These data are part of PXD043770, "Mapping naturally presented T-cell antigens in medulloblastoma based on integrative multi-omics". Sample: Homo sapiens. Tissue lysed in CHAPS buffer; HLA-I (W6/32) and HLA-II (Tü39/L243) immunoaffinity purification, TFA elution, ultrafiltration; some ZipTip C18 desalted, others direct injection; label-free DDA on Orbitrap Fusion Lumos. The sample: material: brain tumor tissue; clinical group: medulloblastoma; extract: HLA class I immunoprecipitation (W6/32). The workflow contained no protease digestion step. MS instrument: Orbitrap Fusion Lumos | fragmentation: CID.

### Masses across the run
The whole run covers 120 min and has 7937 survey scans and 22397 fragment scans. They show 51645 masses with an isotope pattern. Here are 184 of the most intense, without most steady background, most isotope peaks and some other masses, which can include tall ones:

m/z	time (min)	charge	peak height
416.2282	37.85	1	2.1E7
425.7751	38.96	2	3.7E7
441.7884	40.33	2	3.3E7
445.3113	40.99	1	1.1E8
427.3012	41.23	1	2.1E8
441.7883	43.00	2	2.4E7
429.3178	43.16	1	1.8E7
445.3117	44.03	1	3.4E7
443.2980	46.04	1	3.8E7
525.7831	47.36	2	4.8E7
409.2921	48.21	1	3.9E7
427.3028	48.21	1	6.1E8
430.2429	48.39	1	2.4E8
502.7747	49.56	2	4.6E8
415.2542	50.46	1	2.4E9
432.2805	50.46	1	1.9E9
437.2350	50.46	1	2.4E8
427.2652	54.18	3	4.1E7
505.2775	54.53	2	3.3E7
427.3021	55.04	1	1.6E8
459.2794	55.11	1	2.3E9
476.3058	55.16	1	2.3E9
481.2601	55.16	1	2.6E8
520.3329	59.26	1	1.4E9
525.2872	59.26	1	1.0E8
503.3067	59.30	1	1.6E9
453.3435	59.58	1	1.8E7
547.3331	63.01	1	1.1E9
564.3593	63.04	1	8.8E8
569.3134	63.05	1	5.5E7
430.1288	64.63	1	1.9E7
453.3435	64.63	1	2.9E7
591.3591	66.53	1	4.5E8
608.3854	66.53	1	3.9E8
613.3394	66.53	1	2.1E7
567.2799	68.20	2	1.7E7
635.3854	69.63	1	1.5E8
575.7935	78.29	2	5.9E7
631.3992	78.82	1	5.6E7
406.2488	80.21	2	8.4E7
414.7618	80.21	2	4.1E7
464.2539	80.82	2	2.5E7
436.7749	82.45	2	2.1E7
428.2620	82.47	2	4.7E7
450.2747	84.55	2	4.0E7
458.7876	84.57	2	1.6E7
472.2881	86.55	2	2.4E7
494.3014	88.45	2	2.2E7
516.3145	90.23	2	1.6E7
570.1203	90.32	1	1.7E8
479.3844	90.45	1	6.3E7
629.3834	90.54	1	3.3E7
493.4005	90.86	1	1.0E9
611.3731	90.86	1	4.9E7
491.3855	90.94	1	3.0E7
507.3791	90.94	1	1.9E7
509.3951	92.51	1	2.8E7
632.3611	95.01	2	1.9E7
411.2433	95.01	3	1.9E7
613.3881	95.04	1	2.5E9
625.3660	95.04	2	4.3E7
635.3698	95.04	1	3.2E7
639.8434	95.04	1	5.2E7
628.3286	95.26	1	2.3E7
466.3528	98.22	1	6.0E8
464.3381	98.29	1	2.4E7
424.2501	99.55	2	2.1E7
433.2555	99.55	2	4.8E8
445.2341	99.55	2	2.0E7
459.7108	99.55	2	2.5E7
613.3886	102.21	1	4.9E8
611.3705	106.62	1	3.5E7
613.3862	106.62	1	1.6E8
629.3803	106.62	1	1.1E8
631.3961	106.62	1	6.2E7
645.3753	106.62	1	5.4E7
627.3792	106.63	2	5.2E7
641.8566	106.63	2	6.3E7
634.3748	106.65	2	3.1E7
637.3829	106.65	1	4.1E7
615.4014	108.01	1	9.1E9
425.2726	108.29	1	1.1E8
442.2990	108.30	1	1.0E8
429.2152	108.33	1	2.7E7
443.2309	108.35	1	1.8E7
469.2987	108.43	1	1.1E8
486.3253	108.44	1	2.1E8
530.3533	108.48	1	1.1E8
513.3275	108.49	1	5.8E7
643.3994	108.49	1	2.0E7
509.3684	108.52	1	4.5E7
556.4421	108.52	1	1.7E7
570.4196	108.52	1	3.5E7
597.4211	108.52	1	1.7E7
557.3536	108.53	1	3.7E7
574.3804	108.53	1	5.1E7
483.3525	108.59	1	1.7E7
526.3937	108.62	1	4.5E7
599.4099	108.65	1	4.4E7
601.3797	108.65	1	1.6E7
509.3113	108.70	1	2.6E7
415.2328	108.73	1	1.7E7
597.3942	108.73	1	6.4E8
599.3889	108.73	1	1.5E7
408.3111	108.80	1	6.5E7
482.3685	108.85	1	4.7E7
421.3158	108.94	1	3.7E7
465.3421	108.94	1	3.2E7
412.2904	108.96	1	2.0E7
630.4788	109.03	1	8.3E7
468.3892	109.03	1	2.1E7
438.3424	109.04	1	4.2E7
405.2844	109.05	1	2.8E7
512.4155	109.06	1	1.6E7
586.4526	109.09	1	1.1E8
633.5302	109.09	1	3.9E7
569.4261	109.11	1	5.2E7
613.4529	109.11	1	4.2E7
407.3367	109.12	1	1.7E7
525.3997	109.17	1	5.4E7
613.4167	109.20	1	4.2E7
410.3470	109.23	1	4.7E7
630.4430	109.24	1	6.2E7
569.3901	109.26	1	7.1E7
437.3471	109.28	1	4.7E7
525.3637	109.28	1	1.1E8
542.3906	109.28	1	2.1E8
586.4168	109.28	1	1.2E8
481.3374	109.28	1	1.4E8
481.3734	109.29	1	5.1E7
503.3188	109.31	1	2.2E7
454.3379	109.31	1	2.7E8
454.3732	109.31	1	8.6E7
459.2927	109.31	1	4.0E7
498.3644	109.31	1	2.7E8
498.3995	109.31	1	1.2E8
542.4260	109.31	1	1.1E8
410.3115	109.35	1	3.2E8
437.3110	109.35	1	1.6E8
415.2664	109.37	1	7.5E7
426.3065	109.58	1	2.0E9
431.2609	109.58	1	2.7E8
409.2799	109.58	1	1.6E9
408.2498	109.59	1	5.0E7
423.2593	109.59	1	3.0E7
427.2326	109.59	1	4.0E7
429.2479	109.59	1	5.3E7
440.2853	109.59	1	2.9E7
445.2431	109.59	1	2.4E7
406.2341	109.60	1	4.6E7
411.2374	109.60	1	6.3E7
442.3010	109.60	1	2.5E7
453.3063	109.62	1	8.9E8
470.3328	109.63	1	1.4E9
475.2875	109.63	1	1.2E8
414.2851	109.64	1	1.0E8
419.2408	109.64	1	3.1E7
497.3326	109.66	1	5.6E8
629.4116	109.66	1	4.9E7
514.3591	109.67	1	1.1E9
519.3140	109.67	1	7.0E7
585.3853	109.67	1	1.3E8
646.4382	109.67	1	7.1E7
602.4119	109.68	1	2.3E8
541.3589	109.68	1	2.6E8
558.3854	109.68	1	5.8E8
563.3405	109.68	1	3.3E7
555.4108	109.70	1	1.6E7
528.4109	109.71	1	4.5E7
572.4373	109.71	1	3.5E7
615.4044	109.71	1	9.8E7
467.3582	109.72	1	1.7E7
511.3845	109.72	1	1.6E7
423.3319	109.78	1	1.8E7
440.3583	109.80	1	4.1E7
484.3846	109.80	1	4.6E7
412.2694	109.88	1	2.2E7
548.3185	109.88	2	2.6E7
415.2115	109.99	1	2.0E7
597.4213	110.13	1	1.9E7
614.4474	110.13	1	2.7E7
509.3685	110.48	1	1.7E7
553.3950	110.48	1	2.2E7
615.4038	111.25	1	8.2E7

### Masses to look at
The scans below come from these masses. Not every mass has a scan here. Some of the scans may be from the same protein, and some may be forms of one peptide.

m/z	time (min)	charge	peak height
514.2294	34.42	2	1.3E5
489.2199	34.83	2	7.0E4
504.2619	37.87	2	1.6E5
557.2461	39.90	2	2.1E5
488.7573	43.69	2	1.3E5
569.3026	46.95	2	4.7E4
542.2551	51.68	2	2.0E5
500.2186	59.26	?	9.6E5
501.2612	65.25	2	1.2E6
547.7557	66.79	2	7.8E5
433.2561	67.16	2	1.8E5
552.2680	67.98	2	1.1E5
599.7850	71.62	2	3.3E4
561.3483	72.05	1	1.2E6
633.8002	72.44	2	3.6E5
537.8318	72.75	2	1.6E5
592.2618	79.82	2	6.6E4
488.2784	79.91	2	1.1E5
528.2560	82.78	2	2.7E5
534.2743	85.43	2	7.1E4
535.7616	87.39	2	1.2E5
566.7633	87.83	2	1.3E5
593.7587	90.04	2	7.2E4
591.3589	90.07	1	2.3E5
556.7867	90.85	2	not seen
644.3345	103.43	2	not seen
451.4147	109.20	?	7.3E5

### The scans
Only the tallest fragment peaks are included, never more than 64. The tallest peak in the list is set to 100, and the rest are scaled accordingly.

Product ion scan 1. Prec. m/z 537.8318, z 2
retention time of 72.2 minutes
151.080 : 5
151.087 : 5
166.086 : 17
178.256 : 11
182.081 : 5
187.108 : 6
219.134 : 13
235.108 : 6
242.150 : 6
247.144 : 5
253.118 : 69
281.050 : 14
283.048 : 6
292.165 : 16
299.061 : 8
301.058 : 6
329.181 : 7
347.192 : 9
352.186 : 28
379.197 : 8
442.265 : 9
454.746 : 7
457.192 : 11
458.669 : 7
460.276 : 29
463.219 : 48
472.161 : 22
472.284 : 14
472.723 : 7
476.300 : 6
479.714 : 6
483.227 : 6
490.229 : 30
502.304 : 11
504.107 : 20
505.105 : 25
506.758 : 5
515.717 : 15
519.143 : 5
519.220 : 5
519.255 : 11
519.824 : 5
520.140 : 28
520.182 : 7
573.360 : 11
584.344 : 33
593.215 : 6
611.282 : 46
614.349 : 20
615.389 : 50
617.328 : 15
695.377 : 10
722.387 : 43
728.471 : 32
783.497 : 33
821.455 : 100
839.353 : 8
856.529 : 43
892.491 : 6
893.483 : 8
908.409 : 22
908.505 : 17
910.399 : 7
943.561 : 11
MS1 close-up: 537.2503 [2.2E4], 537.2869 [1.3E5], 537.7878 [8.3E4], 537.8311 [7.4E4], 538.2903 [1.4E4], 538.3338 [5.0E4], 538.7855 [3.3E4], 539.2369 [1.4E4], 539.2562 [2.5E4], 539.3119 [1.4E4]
Assignments: 219.134 = y2 | 292.165 = b2 | 329.181 = y3-H2O | 347.192 = y3 | 442.265 = y4-H2O | 460.276 = y4 | 472.284 = b8++ | 502.304 = b4 | 573.360 = y5 | 615.389 = b5 | 728.471 = b6 | 783.497 = y7 | 856.529 = b7 | 943.561 = b8
Peptide: KYPLLLQSI, firm
From: Rho guanine nucleotide exchange factor 1 (ARHGEF1, Q92888)
Probably co-isolated: KYSPFVVSF (2+, m/z 537.29): 166.086 = y1 | 253.118 = y2 | 352.186 = y3 | 379.197 = b3 | 695.377 = y6 | 722.387 = b6 | 821.455 = b7

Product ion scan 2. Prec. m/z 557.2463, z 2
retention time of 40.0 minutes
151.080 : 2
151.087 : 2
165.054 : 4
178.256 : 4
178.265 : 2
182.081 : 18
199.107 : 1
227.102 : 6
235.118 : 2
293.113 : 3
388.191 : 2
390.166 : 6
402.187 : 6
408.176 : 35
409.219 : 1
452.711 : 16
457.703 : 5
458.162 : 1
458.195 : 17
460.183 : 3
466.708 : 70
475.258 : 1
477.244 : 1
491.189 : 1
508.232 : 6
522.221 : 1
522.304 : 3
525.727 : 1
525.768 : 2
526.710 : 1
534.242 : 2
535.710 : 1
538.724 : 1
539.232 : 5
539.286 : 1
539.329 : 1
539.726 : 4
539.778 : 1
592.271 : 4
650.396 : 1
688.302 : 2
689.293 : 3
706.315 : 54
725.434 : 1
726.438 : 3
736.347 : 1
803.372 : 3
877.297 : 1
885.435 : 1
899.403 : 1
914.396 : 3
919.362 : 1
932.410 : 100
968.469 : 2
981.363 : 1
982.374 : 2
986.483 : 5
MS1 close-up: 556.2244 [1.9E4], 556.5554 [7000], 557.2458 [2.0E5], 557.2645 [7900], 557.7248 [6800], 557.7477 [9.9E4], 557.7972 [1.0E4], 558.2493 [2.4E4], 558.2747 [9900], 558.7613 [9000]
Assignments: 182.081 = y1 | 199.107 = internal-PE-CO | 227.102 = internal-PE | 235.118 = b2 | 293.113 = y2-H2O | 390.166 = y3-H2O | 402.187 = b7++ | 408.176 = y3 | 457.703 = b8-H2O++ | 458.195 = b8-NH3++ | 466.708 = b8++ | 477.244 = b4 | 522.221 = y4 | 592.271 = b5 | 688.302 = b6-H2O | 689.293 = b6-NH3 | 706.315 = b6 | 803.372 = b7 | 914.396 = b8-H2O | 932.410 = b8
Peptide: HPEIDNPEY, firm
From: Calreticulin (CALR, P27797)

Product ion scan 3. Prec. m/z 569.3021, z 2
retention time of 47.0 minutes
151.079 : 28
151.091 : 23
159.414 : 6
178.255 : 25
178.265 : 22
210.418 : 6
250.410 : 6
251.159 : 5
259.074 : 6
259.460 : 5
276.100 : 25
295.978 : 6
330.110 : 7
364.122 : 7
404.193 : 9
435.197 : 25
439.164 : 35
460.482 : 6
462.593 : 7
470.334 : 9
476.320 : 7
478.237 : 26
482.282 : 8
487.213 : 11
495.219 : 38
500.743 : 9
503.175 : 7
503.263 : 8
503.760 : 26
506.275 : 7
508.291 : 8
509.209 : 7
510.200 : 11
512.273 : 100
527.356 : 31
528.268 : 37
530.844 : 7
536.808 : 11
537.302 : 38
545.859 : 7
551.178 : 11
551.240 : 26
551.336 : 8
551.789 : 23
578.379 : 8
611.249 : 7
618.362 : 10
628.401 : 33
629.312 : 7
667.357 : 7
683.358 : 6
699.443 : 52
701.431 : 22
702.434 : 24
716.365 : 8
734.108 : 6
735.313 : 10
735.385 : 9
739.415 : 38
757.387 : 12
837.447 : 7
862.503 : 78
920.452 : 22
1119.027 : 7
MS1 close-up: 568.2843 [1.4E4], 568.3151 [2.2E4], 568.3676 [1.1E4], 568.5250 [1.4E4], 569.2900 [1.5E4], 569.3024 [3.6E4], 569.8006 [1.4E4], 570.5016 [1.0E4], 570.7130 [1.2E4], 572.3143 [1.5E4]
Assignments: 259.074 = b2-NH3 | 276.100 = b2 | 439.164 = b3 | 470.334 = y4 | 510.200 = b4 | 527.356 = y5 | 537.302 = precursor-CH4SO++ | 611.249 = b5 | 628.401 = y6 | 699.443 = y7 | 862.503 = y8
Peptide: M[Oxidation]QYATGPLLK, firm
From: Thioredoxin reductase-like selenoprotein T (SELENOT, P62341)

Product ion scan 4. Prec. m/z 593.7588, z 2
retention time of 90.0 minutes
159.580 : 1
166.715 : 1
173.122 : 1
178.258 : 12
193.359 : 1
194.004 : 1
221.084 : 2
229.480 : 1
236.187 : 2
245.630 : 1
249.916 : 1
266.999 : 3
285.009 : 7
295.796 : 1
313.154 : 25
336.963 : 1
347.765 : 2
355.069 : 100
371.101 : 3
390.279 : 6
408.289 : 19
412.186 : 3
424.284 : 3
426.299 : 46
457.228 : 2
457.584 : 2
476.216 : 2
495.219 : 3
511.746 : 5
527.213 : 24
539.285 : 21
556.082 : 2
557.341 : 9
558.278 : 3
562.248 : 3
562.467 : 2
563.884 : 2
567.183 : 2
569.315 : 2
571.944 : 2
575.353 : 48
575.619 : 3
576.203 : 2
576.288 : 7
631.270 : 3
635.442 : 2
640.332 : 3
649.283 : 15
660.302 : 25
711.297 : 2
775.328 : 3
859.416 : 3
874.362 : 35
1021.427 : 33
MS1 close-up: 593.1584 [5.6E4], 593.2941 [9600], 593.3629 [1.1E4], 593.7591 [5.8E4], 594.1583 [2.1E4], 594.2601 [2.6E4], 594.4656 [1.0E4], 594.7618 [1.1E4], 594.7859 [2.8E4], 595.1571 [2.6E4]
Assignments: 313.154 = y2 | 412.186 = b3 | 476.216 = y3 | 527.213 = b4 | 660.302 = y5 | 711.297 = b6 | 775.328 = y6 | 874.362 = b7 | 1021.427 = b8
Peptide: FYTDPSYFF, firm
From: Actin-binding protein WASF3 (WASF3, Q9UPY6) (or a close relative)

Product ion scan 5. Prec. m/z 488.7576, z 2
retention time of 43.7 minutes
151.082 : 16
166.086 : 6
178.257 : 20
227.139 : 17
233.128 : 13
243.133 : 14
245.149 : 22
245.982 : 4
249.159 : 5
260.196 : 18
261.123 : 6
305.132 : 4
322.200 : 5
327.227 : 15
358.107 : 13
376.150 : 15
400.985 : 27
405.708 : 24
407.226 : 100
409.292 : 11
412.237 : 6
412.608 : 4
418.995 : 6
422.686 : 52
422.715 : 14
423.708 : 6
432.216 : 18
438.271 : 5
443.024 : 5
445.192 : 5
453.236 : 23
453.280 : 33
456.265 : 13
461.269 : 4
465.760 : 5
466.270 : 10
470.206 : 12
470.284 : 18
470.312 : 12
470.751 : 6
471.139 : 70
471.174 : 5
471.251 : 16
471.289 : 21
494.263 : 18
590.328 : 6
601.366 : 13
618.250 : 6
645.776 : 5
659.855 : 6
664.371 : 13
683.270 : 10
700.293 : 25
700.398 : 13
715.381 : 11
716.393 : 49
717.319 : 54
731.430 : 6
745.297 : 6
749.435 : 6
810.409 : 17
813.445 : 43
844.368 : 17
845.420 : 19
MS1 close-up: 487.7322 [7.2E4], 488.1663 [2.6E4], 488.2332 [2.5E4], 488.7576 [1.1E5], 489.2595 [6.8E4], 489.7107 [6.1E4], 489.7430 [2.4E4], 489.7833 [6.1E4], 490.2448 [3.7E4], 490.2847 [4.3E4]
Assignments: 233.128 = a2 | 260.196 = y2 | 261.123 = b2 | 376.150 = b3 | 407.226 = y7++ | 601.366 = y5 | 618.250 = b5 | 700.293 = b6-NH3 | 716.393 = y6 | 717.319 = b6 | 813.445 = y7 | 845.420 = b7
Peptide: YPDNQVKL, firm
From: Dedicator of cytokinesis protein 10 (DOCK10, Q96BY6)

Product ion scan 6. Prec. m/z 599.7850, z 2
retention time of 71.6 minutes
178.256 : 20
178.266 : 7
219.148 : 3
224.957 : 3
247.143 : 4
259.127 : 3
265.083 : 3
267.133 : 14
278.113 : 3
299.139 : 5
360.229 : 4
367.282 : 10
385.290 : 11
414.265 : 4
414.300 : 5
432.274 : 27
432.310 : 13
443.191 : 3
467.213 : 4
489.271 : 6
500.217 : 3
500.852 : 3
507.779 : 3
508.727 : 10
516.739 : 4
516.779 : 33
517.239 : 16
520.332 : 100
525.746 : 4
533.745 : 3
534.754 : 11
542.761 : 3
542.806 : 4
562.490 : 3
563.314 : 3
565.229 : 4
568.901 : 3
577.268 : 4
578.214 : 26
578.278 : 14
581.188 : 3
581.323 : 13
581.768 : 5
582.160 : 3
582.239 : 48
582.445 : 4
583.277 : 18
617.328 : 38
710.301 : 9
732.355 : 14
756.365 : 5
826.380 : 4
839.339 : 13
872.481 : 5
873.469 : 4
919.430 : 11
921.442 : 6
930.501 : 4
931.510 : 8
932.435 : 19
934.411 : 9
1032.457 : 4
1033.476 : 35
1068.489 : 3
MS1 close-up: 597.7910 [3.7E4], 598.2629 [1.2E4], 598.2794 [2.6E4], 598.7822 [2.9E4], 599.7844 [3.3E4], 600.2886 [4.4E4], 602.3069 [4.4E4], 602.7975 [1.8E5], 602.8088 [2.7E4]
Assignments: 219.148 = a2 | 247.143 = b2 | 267.133 = y2 | 360.229 = b3 | 467.213 = y4 | 489.271 = b4 | 582.239 = y5 | 617.328 = b6 | 710.301 = y7 | 732.355 = b7 | 839.339 = y8 | 932.435 = b9 | 934.411 = y9-H2O | 1033.476 = b10
Peptide: VFIEGADAETF, firm
From: Bifunctional glutamate/proline--tRNA ligase (EPRS1, P07814)
Probably co-isolated: NYLHLDYNF (2+, m/z 599.78): 278.113 = b2 | 443.191 = y3 | 756.365 = b6 | 919.430 = b7 | 921.442 = y7

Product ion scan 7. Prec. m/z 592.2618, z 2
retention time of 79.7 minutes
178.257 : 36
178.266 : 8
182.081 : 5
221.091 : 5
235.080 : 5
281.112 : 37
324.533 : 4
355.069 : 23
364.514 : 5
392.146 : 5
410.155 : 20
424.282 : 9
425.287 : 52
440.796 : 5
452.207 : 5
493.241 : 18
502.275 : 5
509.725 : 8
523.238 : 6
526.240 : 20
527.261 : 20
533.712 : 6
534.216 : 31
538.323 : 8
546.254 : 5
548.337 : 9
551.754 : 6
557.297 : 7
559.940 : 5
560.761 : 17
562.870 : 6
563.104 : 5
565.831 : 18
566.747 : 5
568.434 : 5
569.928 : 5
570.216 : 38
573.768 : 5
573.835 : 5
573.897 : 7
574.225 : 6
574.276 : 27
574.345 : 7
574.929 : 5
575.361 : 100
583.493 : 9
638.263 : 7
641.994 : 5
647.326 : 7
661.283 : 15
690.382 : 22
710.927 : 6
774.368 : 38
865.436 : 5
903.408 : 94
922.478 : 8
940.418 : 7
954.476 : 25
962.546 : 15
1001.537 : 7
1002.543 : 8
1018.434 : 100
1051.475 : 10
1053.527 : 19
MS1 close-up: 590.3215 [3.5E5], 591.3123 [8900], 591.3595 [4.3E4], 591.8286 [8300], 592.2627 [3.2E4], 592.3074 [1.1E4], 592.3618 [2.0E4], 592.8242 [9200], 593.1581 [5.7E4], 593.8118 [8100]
Assignments: 281.112 = y2 | 392.146 = y3-H2O | 410.155 = y3 | 523.238 = y4 | 546.254 = b5 | 638.263 = y5 | 661.283 = b6 | 774.368 = b7 | 903.408 = b8 | 1018.434 = b9
Peptide: FPTEADLEDF, firm
From: Amyloid beta precursor like protein 2 (APLP2, Q06481)

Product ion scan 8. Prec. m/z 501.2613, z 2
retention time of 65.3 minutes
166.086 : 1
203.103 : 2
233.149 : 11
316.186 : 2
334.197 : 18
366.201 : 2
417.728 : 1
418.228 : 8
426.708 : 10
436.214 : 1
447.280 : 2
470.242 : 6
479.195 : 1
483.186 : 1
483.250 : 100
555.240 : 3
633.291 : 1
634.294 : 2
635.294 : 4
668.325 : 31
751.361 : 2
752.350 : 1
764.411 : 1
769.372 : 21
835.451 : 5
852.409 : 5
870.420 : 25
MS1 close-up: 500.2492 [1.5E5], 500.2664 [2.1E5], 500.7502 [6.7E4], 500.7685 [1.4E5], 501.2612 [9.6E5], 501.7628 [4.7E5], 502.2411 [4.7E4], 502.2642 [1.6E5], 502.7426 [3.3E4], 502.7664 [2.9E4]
Assignments: 203.103 = internal-TT | 233.149 = y2 | 316.186 = y3-H2O | 334.197 = y3 | 447.280 = y4 | 555.240 = b5 | 668.325 = b6 | 751.361 = b7-H2O | 752.350 = b7-NH3 | 769.372 = b7 | 852.409 = b8-H2O | 870.420 = b8
Peptide: LPDNDLTTL, firm
From: Erbin (ERBIN, Q96RT1)

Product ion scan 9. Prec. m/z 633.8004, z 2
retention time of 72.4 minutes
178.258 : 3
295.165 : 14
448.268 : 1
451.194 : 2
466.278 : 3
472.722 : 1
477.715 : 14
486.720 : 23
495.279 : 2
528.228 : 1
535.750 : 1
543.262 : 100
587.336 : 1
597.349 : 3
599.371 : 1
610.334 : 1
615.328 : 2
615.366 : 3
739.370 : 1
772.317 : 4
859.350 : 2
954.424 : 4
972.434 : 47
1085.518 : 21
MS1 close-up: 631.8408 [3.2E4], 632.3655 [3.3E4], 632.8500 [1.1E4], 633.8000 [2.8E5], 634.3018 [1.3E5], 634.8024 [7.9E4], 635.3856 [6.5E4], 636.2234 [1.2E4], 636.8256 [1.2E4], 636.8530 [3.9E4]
Assignments: 295.165 = y2 | 495.279 = y4 | 528.228 = b5 | 739.370 = y6 | 772.317 = b7 | 859.350 = b8 | 954.424 = b9-H2O | 972.434 = b9 | 1085.518 = b10
Peptide: TPVDDPM[Oxidation]SLLY, firm
From: DNA-binding protein inhibitor ID-2 (ID2, Q02363)

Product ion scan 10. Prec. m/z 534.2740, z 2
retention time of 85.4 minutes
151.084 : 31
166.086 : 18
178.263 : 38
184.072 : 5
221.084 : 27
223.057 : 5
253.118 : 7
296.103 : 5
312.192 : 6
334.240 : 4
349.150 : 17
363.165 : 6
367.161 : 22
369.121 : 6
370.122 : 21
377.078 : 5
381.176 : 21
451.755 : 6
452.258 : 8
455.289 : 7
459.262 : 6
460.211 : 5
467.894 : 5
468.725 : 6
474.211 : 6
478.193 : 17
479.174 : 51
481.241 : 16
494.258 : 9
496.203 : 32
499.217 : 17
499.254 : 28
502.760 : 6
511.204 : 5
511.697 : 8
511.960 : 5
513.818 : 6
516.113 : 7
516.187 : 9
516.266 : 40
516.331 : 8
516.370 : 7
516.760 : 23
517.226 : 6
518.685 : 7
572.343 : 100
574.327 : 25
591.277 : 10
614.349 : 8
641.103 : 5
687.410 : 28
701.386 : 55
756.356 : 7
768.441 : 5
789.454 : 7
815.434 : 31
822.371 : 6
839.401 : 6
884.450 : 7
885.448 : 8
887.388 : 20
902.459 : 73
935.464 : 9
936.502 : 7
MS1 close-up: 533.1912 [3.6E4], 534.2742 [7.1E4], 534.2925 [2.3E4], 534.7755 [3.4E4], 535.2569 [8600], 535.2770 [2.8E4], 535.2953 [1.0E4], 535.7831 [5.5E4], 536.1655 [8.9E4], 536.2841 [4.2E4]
Assignments: 166.086 = y1 | 253.118 = y2 | 312.192 = b3 | 349.150 = y3-H2O | 367.161 = y3 | 459.262 = b4 | 478.193 = y4-H2O | 479.174 = y4-NH3 | 496.203 = y4 | 572.343 = b5 | 591.277 = y5-H2O | 701.386 = b6 | 756.356 = y6 | 815.434 = b7 | 884.450 = b8-H2O | 902.459 = b8
Peptide: LPTFLENSF, firm
From: U8 snoRNA-decapping enzyme (NUDT16, Q96DE0)
Probably co-isolated: LM[Oxidation]SLIINTF (2+, m/z 534.29): 381.176 = y3 | 494.258 = y4 | 574.327 = b5 | 687.410 = b6

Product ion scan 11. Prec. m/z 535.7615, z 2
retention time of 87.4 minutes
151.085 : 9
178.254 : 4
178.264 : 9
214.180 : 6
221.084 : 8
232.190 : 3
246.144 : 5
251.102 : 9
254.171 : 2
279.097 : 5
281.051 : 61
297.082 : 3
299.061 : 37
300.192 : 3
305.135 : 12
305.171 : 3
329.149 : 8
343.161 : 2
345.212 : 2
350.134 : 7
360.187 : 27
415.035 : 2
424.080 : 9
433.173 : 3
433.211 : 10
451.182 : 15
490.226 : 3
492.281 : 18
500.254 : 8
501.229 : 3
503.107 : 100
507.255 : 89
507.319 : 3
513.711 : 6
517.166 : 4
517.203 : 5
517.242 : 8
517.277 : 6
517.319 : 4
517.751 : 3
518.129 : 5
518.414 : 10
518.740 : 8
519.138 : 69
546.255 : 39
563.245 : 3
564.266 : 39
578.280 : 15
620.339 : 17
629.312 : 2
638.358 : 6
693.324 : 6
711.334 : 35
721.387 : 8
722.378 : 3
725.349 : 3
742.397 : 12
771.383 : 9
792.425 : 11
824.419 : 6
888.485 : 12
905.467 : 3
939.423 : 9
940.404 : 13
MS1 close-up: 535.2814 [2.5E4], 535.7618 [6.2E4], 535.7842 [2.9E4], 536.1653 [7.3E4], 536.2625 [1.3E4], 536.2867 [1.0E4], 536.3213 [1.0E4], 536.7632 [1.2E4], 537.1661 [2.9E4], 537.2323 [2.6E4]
Assignments: 246.144 = y2 | 251.102 = a2 | 279.097 = b2 | 343.161 = y3-NH3 | 350.134 = b3 | 360.187 = y3 | 433.173 = b4-H2O | 451.182 = b4 | 490.226 = y4-NH3 | 507.255 = y4 | 546.255 = b5-H2O | 564.266 = b5 | 620.339 = y5 | 693.324 = b6-H2O | 711.334 = b6 | 721.387 = y6 | 792.425 = y7 | 939.423 = b8
Peptide: DYATIFNNL, firm
From: ATP-binding cassette sub-family C member 5 (ABCC5, O15440)

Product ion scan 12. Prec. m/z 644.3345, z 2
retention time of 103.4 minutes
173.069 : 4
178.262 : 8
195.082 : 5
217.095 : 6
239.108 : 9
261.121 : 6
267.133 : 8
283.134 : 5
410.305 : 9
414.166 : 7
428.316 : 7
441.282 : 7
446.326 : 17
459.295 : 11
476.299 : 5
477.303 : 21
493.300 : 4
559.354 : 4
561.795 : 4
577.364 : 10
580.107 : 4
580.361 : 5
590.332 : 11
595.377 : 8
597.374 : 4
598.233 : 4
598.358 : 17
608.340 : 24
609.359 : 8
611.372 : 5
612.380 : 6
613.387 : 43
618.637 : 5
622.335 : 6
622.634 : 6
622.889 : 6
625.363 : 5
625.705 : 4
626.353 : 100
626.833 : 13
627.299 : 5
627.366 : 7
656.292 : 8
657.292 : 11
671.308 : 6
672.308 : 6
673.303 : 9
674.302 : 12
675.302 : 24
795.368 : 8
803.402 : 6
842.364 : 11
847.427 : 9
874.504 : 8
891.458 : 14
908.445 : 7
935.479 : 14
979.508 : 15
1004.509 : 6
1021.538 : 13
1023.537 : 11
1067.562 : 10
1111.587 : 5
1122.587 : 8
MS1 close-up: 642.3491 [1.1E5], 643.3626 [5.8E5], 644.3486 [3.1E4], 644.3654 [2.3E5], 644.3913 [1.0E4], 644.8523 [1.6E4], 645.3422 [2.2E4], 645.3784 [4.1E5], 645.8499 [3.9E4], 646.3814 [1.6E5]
Assignments: 267.133 = y2 | 414.166 = b3 | 493.300 = y4 | 795.368 = b7 | 874.504 = y8 | 908.445 = b8 | 1004.509 = b9-NH3 | 1021.538 = b9 | 1122.587 = b10
Peptide: SYYGPLNLLTF, good
From: Sphingolipid delta(4)-desaturase DES1 (DEGS1, O15121)

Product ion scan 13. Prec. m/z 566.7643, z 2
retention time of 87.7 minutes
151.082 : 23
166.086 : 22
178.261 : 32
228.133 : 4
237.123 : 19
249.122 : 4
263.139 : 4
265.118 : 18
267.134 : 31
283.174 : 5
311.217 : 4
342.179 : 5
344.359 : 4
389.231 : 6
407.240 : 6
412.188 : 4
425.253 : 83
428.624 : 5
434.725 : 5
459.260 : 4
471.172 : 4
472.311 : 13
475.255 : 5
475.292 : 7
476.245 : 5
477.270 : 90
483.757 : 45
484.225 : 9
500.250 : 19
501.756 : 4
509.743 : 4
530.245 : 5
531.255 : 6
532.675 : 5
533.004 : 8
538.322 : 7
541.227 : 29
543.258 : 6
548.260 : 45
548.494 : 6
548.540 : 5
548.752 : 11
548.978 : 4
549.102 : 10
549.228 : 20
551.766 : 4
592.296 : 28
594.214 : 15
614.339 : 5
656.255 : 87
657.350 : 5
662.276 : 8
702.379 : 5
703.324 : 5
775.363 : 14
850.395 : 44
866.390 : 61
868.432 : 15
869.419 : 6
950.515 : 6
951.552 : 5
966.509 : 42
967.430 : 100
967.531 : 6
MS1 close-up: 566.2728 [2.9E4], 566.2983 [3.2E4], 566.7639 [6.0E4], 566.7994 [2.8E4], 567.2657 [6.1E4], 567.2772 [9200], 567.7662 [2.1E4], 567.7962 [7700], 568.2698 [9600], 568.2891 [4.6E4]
Assignments: 166.086 = y1 | 237.123 = a2 | 249.122 = y2-H2O | 265.118 = b2 | 267.134 = y2 | 412.188 = b3 | 459.260 = y4-H2O | 477.270 = y4 | 541.227 = b4 | 592.296 = y5 | 656.255 = b5 | 703.324 = y6-H2O | 850.395 = y7-H2O | 866.390 = b7 | 967.430 = b8
Peptide: TYFEDPLTF, firm
From: Cholesterol 24-hydroxylase (CYP46A1, Q9Y6A2)

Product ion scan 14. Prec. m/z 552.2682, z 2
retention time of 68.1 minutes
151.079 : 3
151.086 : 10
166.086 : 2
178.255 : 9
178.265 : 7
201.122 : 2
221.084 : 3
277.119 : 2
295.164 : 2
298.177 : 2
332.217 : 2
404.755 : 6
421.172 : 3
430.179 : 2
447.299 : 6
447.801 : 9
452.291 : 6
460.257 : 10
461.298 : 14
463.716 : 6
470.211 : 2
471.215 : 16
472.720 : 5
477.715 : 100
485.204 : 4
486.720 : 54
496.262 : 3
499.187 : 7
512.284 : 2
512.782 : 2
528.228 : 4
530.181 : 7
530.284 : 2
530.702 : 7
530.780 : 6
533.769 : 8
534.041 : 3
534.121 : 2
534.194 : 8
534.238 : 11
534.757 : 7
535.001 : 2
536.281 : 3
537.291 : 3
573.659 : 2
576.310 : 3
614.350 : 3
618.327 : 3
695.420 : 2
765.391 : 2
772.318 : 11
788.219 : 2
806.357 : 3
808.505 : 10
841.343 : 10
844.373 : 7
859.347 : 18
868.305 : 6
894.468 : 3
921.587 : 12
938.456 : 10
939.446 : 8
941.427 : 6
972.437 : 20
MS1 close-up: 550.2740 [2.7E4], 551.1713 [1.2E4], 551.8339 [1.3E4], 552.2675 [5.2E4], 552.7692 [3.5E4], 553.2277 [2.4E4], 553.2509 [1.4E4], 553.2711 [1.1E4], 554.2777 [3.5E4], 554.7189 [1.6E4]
Against scan 9, the neutral mass is about 163.06 Da lighter. The peaks in common include that scan's b5, b7, b8 and b9. Moved by the same mass: scan 9's y4 to 332.217 (y3 here), y6 to 576.310 (y5 here).
Assignments: 298.177 = b3 | 332.217 = y3 | 528.228 = b5 | 576.310 = y5 | 772.318 = b7 | 806.357 = y7 | 841.343 = b8-H2O | 859.347 = b8 | 972.437 = b9
Peptide: TPVDDPM[Oxidation]SLL, good
From: DNA-binding protein inhibitor ID-2 (ID2, Q02363)

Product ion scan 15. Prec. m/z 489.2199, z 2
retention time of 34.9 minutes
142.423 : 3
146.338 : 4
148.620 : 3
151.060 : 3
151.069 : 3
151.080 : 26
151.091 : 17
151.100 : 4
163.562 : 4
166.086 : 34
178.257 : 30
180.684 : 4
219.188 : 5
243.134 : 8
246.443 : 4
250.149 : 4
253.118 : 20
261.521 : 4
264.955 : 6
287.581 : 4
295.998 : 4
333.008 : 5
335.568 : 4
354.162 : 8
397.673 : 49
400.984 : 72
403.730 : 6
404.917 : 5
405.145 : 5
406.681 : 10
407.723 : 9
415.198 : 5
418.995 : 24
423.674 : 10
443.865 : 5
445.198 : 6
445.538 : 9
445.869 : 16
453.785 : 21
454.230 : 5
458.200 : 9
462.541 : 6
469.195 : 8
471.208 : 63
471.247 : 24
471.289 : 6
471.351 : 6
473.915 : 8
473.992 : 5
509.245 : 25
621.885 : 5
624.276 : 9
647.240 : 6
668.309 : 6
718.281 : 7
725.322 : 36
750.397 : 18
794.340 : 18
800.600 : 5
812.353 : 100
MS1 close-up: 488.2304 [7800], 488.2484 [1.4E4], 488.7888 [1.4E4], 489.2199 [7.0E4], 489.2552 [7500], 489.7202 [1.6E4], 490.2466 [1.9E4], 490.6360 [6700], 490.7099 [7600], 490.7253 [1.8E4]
Assignments: 166.086 = y1 | 253.118 = y2 | 354.162 = y3 | 397.673 = b8-H2O++ | 406.681 = b8++ | 469.195 = y4 | 509.245 = b5 | 624.276 = b6 | 725.322 = b7 | 794.340 = b8-H2O | 812.353 = b8
Peptide: HANSVDTSF, firm
From: Dedicator of cytokinesis protein 10 (DOCK10, Q96BY6)

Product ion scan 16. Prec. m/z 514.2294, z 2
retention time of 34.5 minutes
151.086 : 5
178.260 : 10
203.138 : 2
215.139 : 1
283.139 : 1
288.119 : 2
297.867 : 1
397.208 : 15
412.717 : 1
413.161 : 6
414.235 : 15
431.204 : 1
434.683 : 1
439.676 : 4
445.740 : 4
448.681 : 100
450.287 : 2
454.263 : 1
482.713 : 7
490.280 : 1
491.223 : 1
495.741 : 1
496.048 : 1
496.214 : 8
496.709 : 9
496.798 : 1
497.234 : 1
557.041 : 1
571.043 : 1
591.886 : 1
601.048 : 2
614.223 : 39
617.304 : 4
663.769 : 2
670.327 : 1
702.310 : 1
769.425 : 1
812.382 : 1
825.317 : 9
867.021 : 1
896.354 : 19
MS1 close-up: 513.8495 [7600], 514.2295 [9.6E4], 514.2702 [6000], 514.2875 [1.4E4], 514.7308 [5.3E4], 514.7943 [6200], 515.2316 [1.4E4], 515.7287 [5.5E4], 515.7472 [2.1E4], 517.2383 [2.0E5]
Assignments: 203.138 = y2 | 283.139 = internal-PNA | 397.208 = y4-NH3 | 413.161 = b7++ | 414.235 = y4 | 439.676 = b8-H2O++ | 448.681 = b8++ | 614.223 = b5 | 825.317 = b7 | 896.354 = b8
Peptide: HVDDM[Oxidation]PNAL, good
From: Hemoglobin subunit alpha (HBA1, P69905) (or a close relative)

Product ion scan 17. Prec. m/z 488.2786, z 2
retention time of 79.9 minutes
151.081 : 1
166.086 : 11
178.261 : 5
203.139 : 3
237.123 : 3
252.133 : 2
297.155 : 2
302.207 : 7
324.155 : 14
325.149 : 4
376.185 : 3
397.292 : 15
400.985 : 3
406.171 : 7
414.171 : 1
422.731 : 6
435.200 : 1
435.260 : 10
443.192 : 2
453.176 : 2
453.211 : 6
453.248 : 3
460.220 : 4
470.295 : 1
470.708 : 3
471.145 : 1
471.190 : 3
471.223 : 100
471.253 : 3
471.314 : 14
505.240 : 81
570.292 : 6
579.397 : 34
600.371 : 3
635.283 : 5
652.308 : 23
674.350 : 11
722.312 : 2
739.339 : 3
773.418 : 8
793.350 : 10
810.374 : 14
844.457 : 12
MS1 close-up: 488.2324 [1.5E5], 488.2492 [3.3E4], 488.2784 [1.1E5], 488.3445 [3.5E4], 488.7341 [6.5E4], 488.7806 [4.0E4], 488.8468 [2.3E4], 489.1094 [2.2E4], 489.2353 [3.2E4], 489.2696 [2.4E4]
Assignments: 203.139 = y2 | 302.207 = y3 | 376.185 = b3 | 600.371 = y6 | 674.350 = b6 | 773.418 = b7 | 844.457 = b8
Peptide: FVELGQVAL, good
From: Nicastrin (NCSTN, Q92542)
Probably co-isolated: AYGNVFSAF (2+, m/z 488.23): 166.086 = y1 | 237.123 = y2 | 324.155 = y3 | 406.171 = b4 | 471.223 = y4 | 505.240 = b5 | 570.292 = y5 | 652.308 = b6 | 739.339 = b7 | 810.374 = b8

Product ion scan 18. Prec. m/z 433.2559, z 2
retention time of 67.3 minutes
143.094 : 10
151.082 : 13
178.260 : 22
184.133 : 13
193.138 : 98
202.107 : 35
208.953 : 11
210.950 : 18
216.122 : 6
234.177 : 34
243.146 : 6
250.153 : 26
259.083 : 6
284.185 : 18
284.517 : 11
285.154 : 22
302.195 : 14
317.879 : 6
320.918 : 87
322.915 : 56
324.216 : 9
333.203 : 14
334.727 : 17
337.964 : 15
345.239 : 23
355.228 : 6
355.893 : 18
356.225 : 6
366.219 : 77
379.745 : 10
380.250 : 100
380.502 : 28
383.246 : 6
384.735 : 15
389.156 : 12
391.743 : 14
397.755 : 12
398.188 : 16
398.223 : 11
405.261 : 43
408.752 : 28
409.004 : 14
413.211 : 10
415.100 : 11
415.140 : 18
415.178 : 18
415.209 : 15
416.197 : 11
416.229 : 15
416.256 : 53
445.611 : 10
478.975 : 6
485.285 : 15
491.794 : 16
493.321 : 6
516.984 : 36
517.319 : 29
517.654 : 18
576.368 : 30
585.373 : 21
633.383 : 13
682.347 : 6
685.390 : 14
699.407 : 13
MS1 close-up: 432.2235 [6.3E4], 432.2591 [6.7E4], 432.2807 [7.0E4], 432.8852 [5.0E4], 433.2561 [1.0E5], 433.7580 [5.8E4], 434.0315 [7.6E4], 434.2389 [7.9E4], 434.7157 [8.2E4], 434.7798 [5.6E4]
Assignments: -
Peptide: no peptide assigned

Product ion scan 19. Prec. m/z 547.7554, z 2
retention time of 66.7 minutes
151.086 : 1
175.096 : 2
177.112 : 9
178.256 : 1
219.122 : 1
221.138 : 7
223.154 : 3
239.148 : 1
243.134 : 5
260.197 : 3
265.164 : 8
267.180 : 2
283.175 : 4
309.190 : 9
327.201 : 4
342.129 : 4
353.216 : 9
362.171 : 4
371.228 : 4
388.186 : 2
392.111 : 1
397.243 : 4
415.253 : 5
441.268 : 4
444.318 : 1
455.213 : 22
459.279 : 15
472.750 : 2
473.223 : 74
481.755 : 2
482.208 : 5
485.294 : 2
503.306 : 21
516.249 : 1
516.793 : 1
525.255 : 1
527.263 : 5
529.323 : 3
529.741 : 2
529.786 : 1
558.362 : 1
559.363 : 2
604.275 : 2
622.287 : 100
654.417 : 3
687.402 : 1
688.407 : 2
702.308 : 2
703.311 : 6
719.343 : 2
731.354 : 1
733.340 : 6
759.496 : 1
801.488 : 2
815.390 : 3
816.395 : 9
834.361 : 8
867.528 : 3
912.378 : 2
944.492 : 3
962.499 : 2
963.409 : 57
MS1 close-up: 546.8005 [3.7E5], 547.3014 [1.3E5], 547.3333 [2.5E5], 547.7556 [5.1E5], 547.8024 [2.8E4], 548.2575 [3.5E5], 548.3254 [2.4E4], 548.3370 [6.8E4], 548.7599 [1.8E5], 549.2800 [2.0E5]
Assignments: 243.134 = y2-H2O | 342.129 = internal-PDE | 362.171 = b3 | 455.213 = y4-H2O | 473.223 = y4 | 604.275 = b5-H2O | 622.287 = b5 | 719.343 = b6 | 733.340 = y6 | 834.361 = b7 | 963.409 = b8
Peptide: YPTPYPDEL, firm
From: Erbin (ERBIN, Q96RT1)

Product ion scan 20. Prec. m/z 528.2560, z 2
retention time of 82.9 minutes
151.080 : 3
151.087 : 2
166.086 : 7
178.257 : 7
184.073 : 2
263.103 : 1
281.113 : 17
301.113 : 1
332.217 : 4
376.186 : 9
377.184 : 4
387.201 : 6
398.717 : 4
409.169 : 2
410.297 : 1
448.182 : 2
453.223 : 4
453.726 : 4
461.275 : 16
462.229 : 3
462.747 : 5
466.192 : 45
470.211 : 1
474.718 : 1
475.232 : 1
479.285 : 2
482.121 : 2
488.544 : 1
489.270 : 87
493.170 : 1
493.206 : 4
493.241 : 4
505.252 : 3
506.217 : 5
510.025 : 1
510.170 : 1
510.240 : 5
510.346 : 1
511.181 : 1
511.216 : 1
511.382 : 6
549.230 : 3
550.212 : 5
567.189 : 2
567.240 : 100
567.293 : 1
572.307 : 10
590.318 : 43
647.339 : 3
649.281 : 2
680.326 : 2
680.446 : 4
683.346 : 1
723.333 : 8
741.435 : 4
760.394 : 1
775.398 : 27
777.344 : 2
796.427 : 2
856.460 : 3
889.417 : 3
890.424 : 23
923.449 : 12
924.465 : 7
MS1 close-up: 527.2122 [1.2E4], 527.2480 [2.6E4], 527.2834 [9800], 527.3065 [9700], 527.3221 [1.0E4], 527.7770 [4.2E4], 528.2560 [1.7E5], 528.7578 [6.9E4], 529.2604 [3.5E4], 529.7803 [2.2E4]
Assignments: 166.086 = y1 | 263.103 = y2-H2O | 281.113 = y2 | 301.113 = internal-GQD | 376.186 = b3 | 409.169 = y3 | 448.182 = y4-H2O | 461.275 = a4 | 466.192 = y4 | 489.270 = b4 | 549.230 = y5-H2O | 550.212 = y5-NH3 | 567.240 = y5 | 572.307 = b5-H2O | 590.318 = b5 | 647.339 = b6 | 680.326 = y6 | 775.398 = b7 | 777.344 = y7-H2O | 890.424 = b8
Peptide: LFDITGQDF, firm
From: Probable helicase senataxin (SETX, Q7Z333)
Probably co-isolated: IYPDSFTVL (2+, m/z 527.78): 332.217 = y3 | 479.285 = y4 | 723.333 = b6 | 923.449 = b8

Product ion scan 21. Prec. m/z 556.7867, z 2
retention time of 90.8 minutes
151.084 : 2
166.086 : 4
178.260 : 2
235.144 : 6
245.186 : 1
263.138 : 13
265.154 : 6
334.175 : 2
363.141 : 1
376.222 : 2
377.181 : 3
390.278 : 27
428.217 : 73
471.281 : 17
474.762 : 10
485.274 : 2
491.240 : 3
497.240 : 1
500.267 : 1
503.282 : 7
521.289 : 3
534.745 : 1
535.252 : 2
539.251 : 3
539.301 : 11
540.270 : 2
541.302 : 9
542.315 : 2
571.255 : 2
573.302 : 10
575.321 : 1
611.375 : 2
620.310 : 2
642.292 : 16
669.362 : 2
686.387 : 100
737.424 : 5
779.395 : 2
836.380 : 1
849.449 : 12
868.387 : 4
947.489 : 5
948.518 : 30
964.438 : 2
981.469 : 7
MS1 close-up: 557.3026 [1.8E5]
Assignments: 245.186 = y2 | 471.281 = y4 | 542.315 = y5 | 571.255 = b4 | 642.292 = b5 | 868.387 = b7 | 981.469 = b8
Peptide: PYFYAPELL, good
From: Albumin (ALB, P02768)
Probably co-isolated: VYNPVIYVF (2+, m/z 557.30): 166.086 = y1 | 263.138 = b2 | 265.154 = y2 | 377.181 = b3 | 428.217 = y3 | 541.302 = y4 | 573.302 = b5 | 686.387 = b6 | 737.424 = y6 | 849.449 = b7 | 948.518 = b8

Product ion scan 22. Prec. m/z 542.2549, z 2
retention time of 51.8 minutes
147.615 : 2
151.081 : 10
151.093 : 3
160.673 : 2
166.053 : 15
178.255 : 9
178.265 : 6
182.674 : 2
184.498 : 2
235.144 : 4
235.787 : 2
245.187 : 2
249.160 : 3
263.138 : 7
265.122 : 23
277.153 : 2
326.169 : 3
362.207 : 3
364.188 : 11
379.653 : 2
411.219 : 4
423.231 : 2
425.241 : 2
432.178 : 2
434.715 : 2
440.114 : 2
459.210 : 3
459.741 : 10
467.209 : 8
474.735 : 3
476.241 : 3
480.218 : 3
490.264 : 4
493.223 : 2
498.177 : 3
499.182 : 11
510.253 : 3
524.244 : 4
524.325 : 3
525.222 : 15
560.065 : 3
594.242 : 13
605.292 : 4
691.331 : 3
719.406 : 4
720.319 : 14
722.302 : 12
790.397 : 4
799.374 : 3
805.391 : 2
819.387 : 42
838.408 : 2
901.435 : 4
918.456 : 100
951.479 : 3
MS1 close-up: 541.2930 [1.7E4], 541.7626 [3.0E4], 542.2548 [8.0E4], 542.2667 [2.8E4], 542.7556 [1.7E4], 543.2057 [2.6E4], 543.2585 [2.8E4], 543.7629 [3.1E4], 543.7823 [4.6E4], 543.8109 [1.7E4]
Assignments: 166.053 = y1 | 235.144 = a2 | 263.138 = b2 | 265.122 = y2 | 362.207 = b3 | 364.188 = y3 | 490.264 = b4 | 510.253 = precursor-CH4SO++ | 594.242 = y5 | 605.292 = b5 | 720.319 = b6 | 722.302 = y6 | 819.387 = b7 | 901.435 = b8-NH3 | 918.456 = b8
Peptide: YVVQDDVVM[Oxidation], firm
From: Broad substrate specificity ATP-binding cassette transporter ABCG2 (ABCG2, Q9UNQ0)

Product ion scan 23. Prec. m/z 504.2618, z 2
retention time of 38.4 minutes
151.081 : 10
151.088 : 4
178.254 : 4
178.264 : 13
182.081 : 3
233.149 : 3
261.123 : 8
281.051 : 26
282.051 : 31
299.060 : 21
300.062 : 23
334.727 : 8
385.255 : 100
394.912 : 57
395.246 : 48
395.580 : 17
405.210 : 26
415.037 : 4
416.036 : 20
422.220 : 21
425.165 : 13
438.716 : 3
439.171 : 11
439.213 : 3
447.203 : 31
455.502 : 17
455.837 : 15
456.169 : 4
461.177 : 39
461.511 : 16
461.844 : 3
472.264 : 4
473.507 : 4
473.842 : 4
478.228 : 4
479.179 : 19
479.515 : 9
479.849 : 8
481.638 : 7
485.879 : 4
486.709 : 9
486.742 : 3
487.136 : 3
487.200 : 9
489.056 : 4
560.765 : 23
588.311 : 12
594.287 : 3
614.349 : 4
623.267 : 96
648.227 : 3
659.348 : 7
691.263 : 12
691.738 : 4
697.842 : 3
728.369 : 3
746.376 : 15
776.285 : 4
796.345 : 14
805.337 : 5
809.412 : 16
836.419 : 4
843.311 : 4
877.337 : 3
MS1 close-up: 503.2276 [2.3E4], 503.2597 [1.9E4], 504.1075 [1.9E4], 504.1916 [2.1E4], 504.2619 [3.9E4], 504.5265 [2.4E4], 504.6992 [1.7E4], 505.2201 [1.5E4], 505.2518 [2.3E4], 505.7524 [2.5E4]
Assignments: 385.255 = y3 | 405.210 = y7++ | 425.165 = internal-PPDD | 438.716 = b8++ | 439.213 = b8++ iso1 | 623.267 = b6 | 809.412 = y7
Peptide: TPPPDDPRL, fair
From: Sorting nexin-15 (SNX15, Q9NRS6), if the peptide is right

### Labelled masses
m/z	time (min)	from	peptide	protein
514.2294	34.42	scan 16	HVDDM[Oxidation]PNAL	HBA1 (or a close relative)
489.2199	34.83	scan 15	HANSVDTSF	DOCK10
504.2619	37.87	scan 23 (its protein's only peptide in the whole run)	TPPPDDPRL (uncertain)	SNX15, if the peptide is right (rests on one peptide)
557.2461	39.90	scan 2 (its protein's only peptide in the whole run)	HPEIDNPEY	CALR (rests on one peptide)
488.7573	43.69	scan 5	YPDNQVKL	DOCK10
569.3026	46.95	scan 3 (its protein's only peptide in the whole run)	M[Oxidation]QYATGPLLK	SELENOT (rests on one peptide)
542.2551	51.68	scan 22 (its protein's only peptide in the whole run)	YVVQDDVVM[Oxidation]	ABCG2 (rests on one peptide)
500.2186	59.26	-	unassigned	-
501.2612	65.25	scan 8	LPDNDLTTL	ERBIN
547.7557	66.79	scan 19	YPTPYPDEL	ERBIN
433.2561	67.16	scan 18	unassigned	-
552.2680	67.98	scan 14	TPVDDPM[Oxidation]SLL	ID2
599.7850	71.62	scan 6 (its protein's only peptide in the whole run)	VFIEGADAETF	EPRS1 (rests on one peptide)
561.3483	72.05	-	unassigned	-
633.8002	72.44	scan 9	TPVDDPM[Oxidation]SLLY	ID2
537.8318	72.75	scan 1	KYPLLLQSI	ARHGEF1
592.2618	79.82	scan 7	FPTEADLEDF	APLP2
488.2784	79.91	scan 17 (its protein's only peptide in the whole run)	FVELGQVAL	NCSTN (rests on one peptide)
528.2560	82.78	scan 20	LFDITGQDF	SETX
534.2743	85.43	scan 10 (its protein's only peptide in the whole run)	LPTFLENSF	NUDT16 (rests on one peptide)
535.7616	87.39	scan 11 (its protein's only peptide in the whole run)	DYATIFNNL	ABCC5 (rests on one peptide)
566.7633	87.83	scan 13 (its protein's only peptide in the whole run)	TYFEDPLTF	CYP46A1 (rests on one peptide)
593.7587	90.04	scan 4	FYTDPSYFF	WASF3 (or a close relative)
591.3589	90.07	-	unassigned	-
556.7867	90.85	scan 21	PYFYAPELL	ALB
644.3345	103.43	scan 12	SYYGPLNLLTF	DEGS1
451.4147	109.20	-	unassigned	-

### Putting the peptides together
- Scans 5 and 15: 2 peptides of Dedicator of cytokinesis protein 10 (DOCK10, Q96BY6). These scans cover residues 1254-1262 and 2089-2096 of its 2186 residues.
- Scans 8 and 19: 2 peptides of Erbin (ERBIN, Q96RT1). These scans cover residues 76-84 and 483-491 of its 1412 residues.
- Scans 9 and 14: 2 peptides of DNA-binding protein inhibitor ID-2 (ID2, Q02363). These scans cover residues 27-37 of its 134 residues.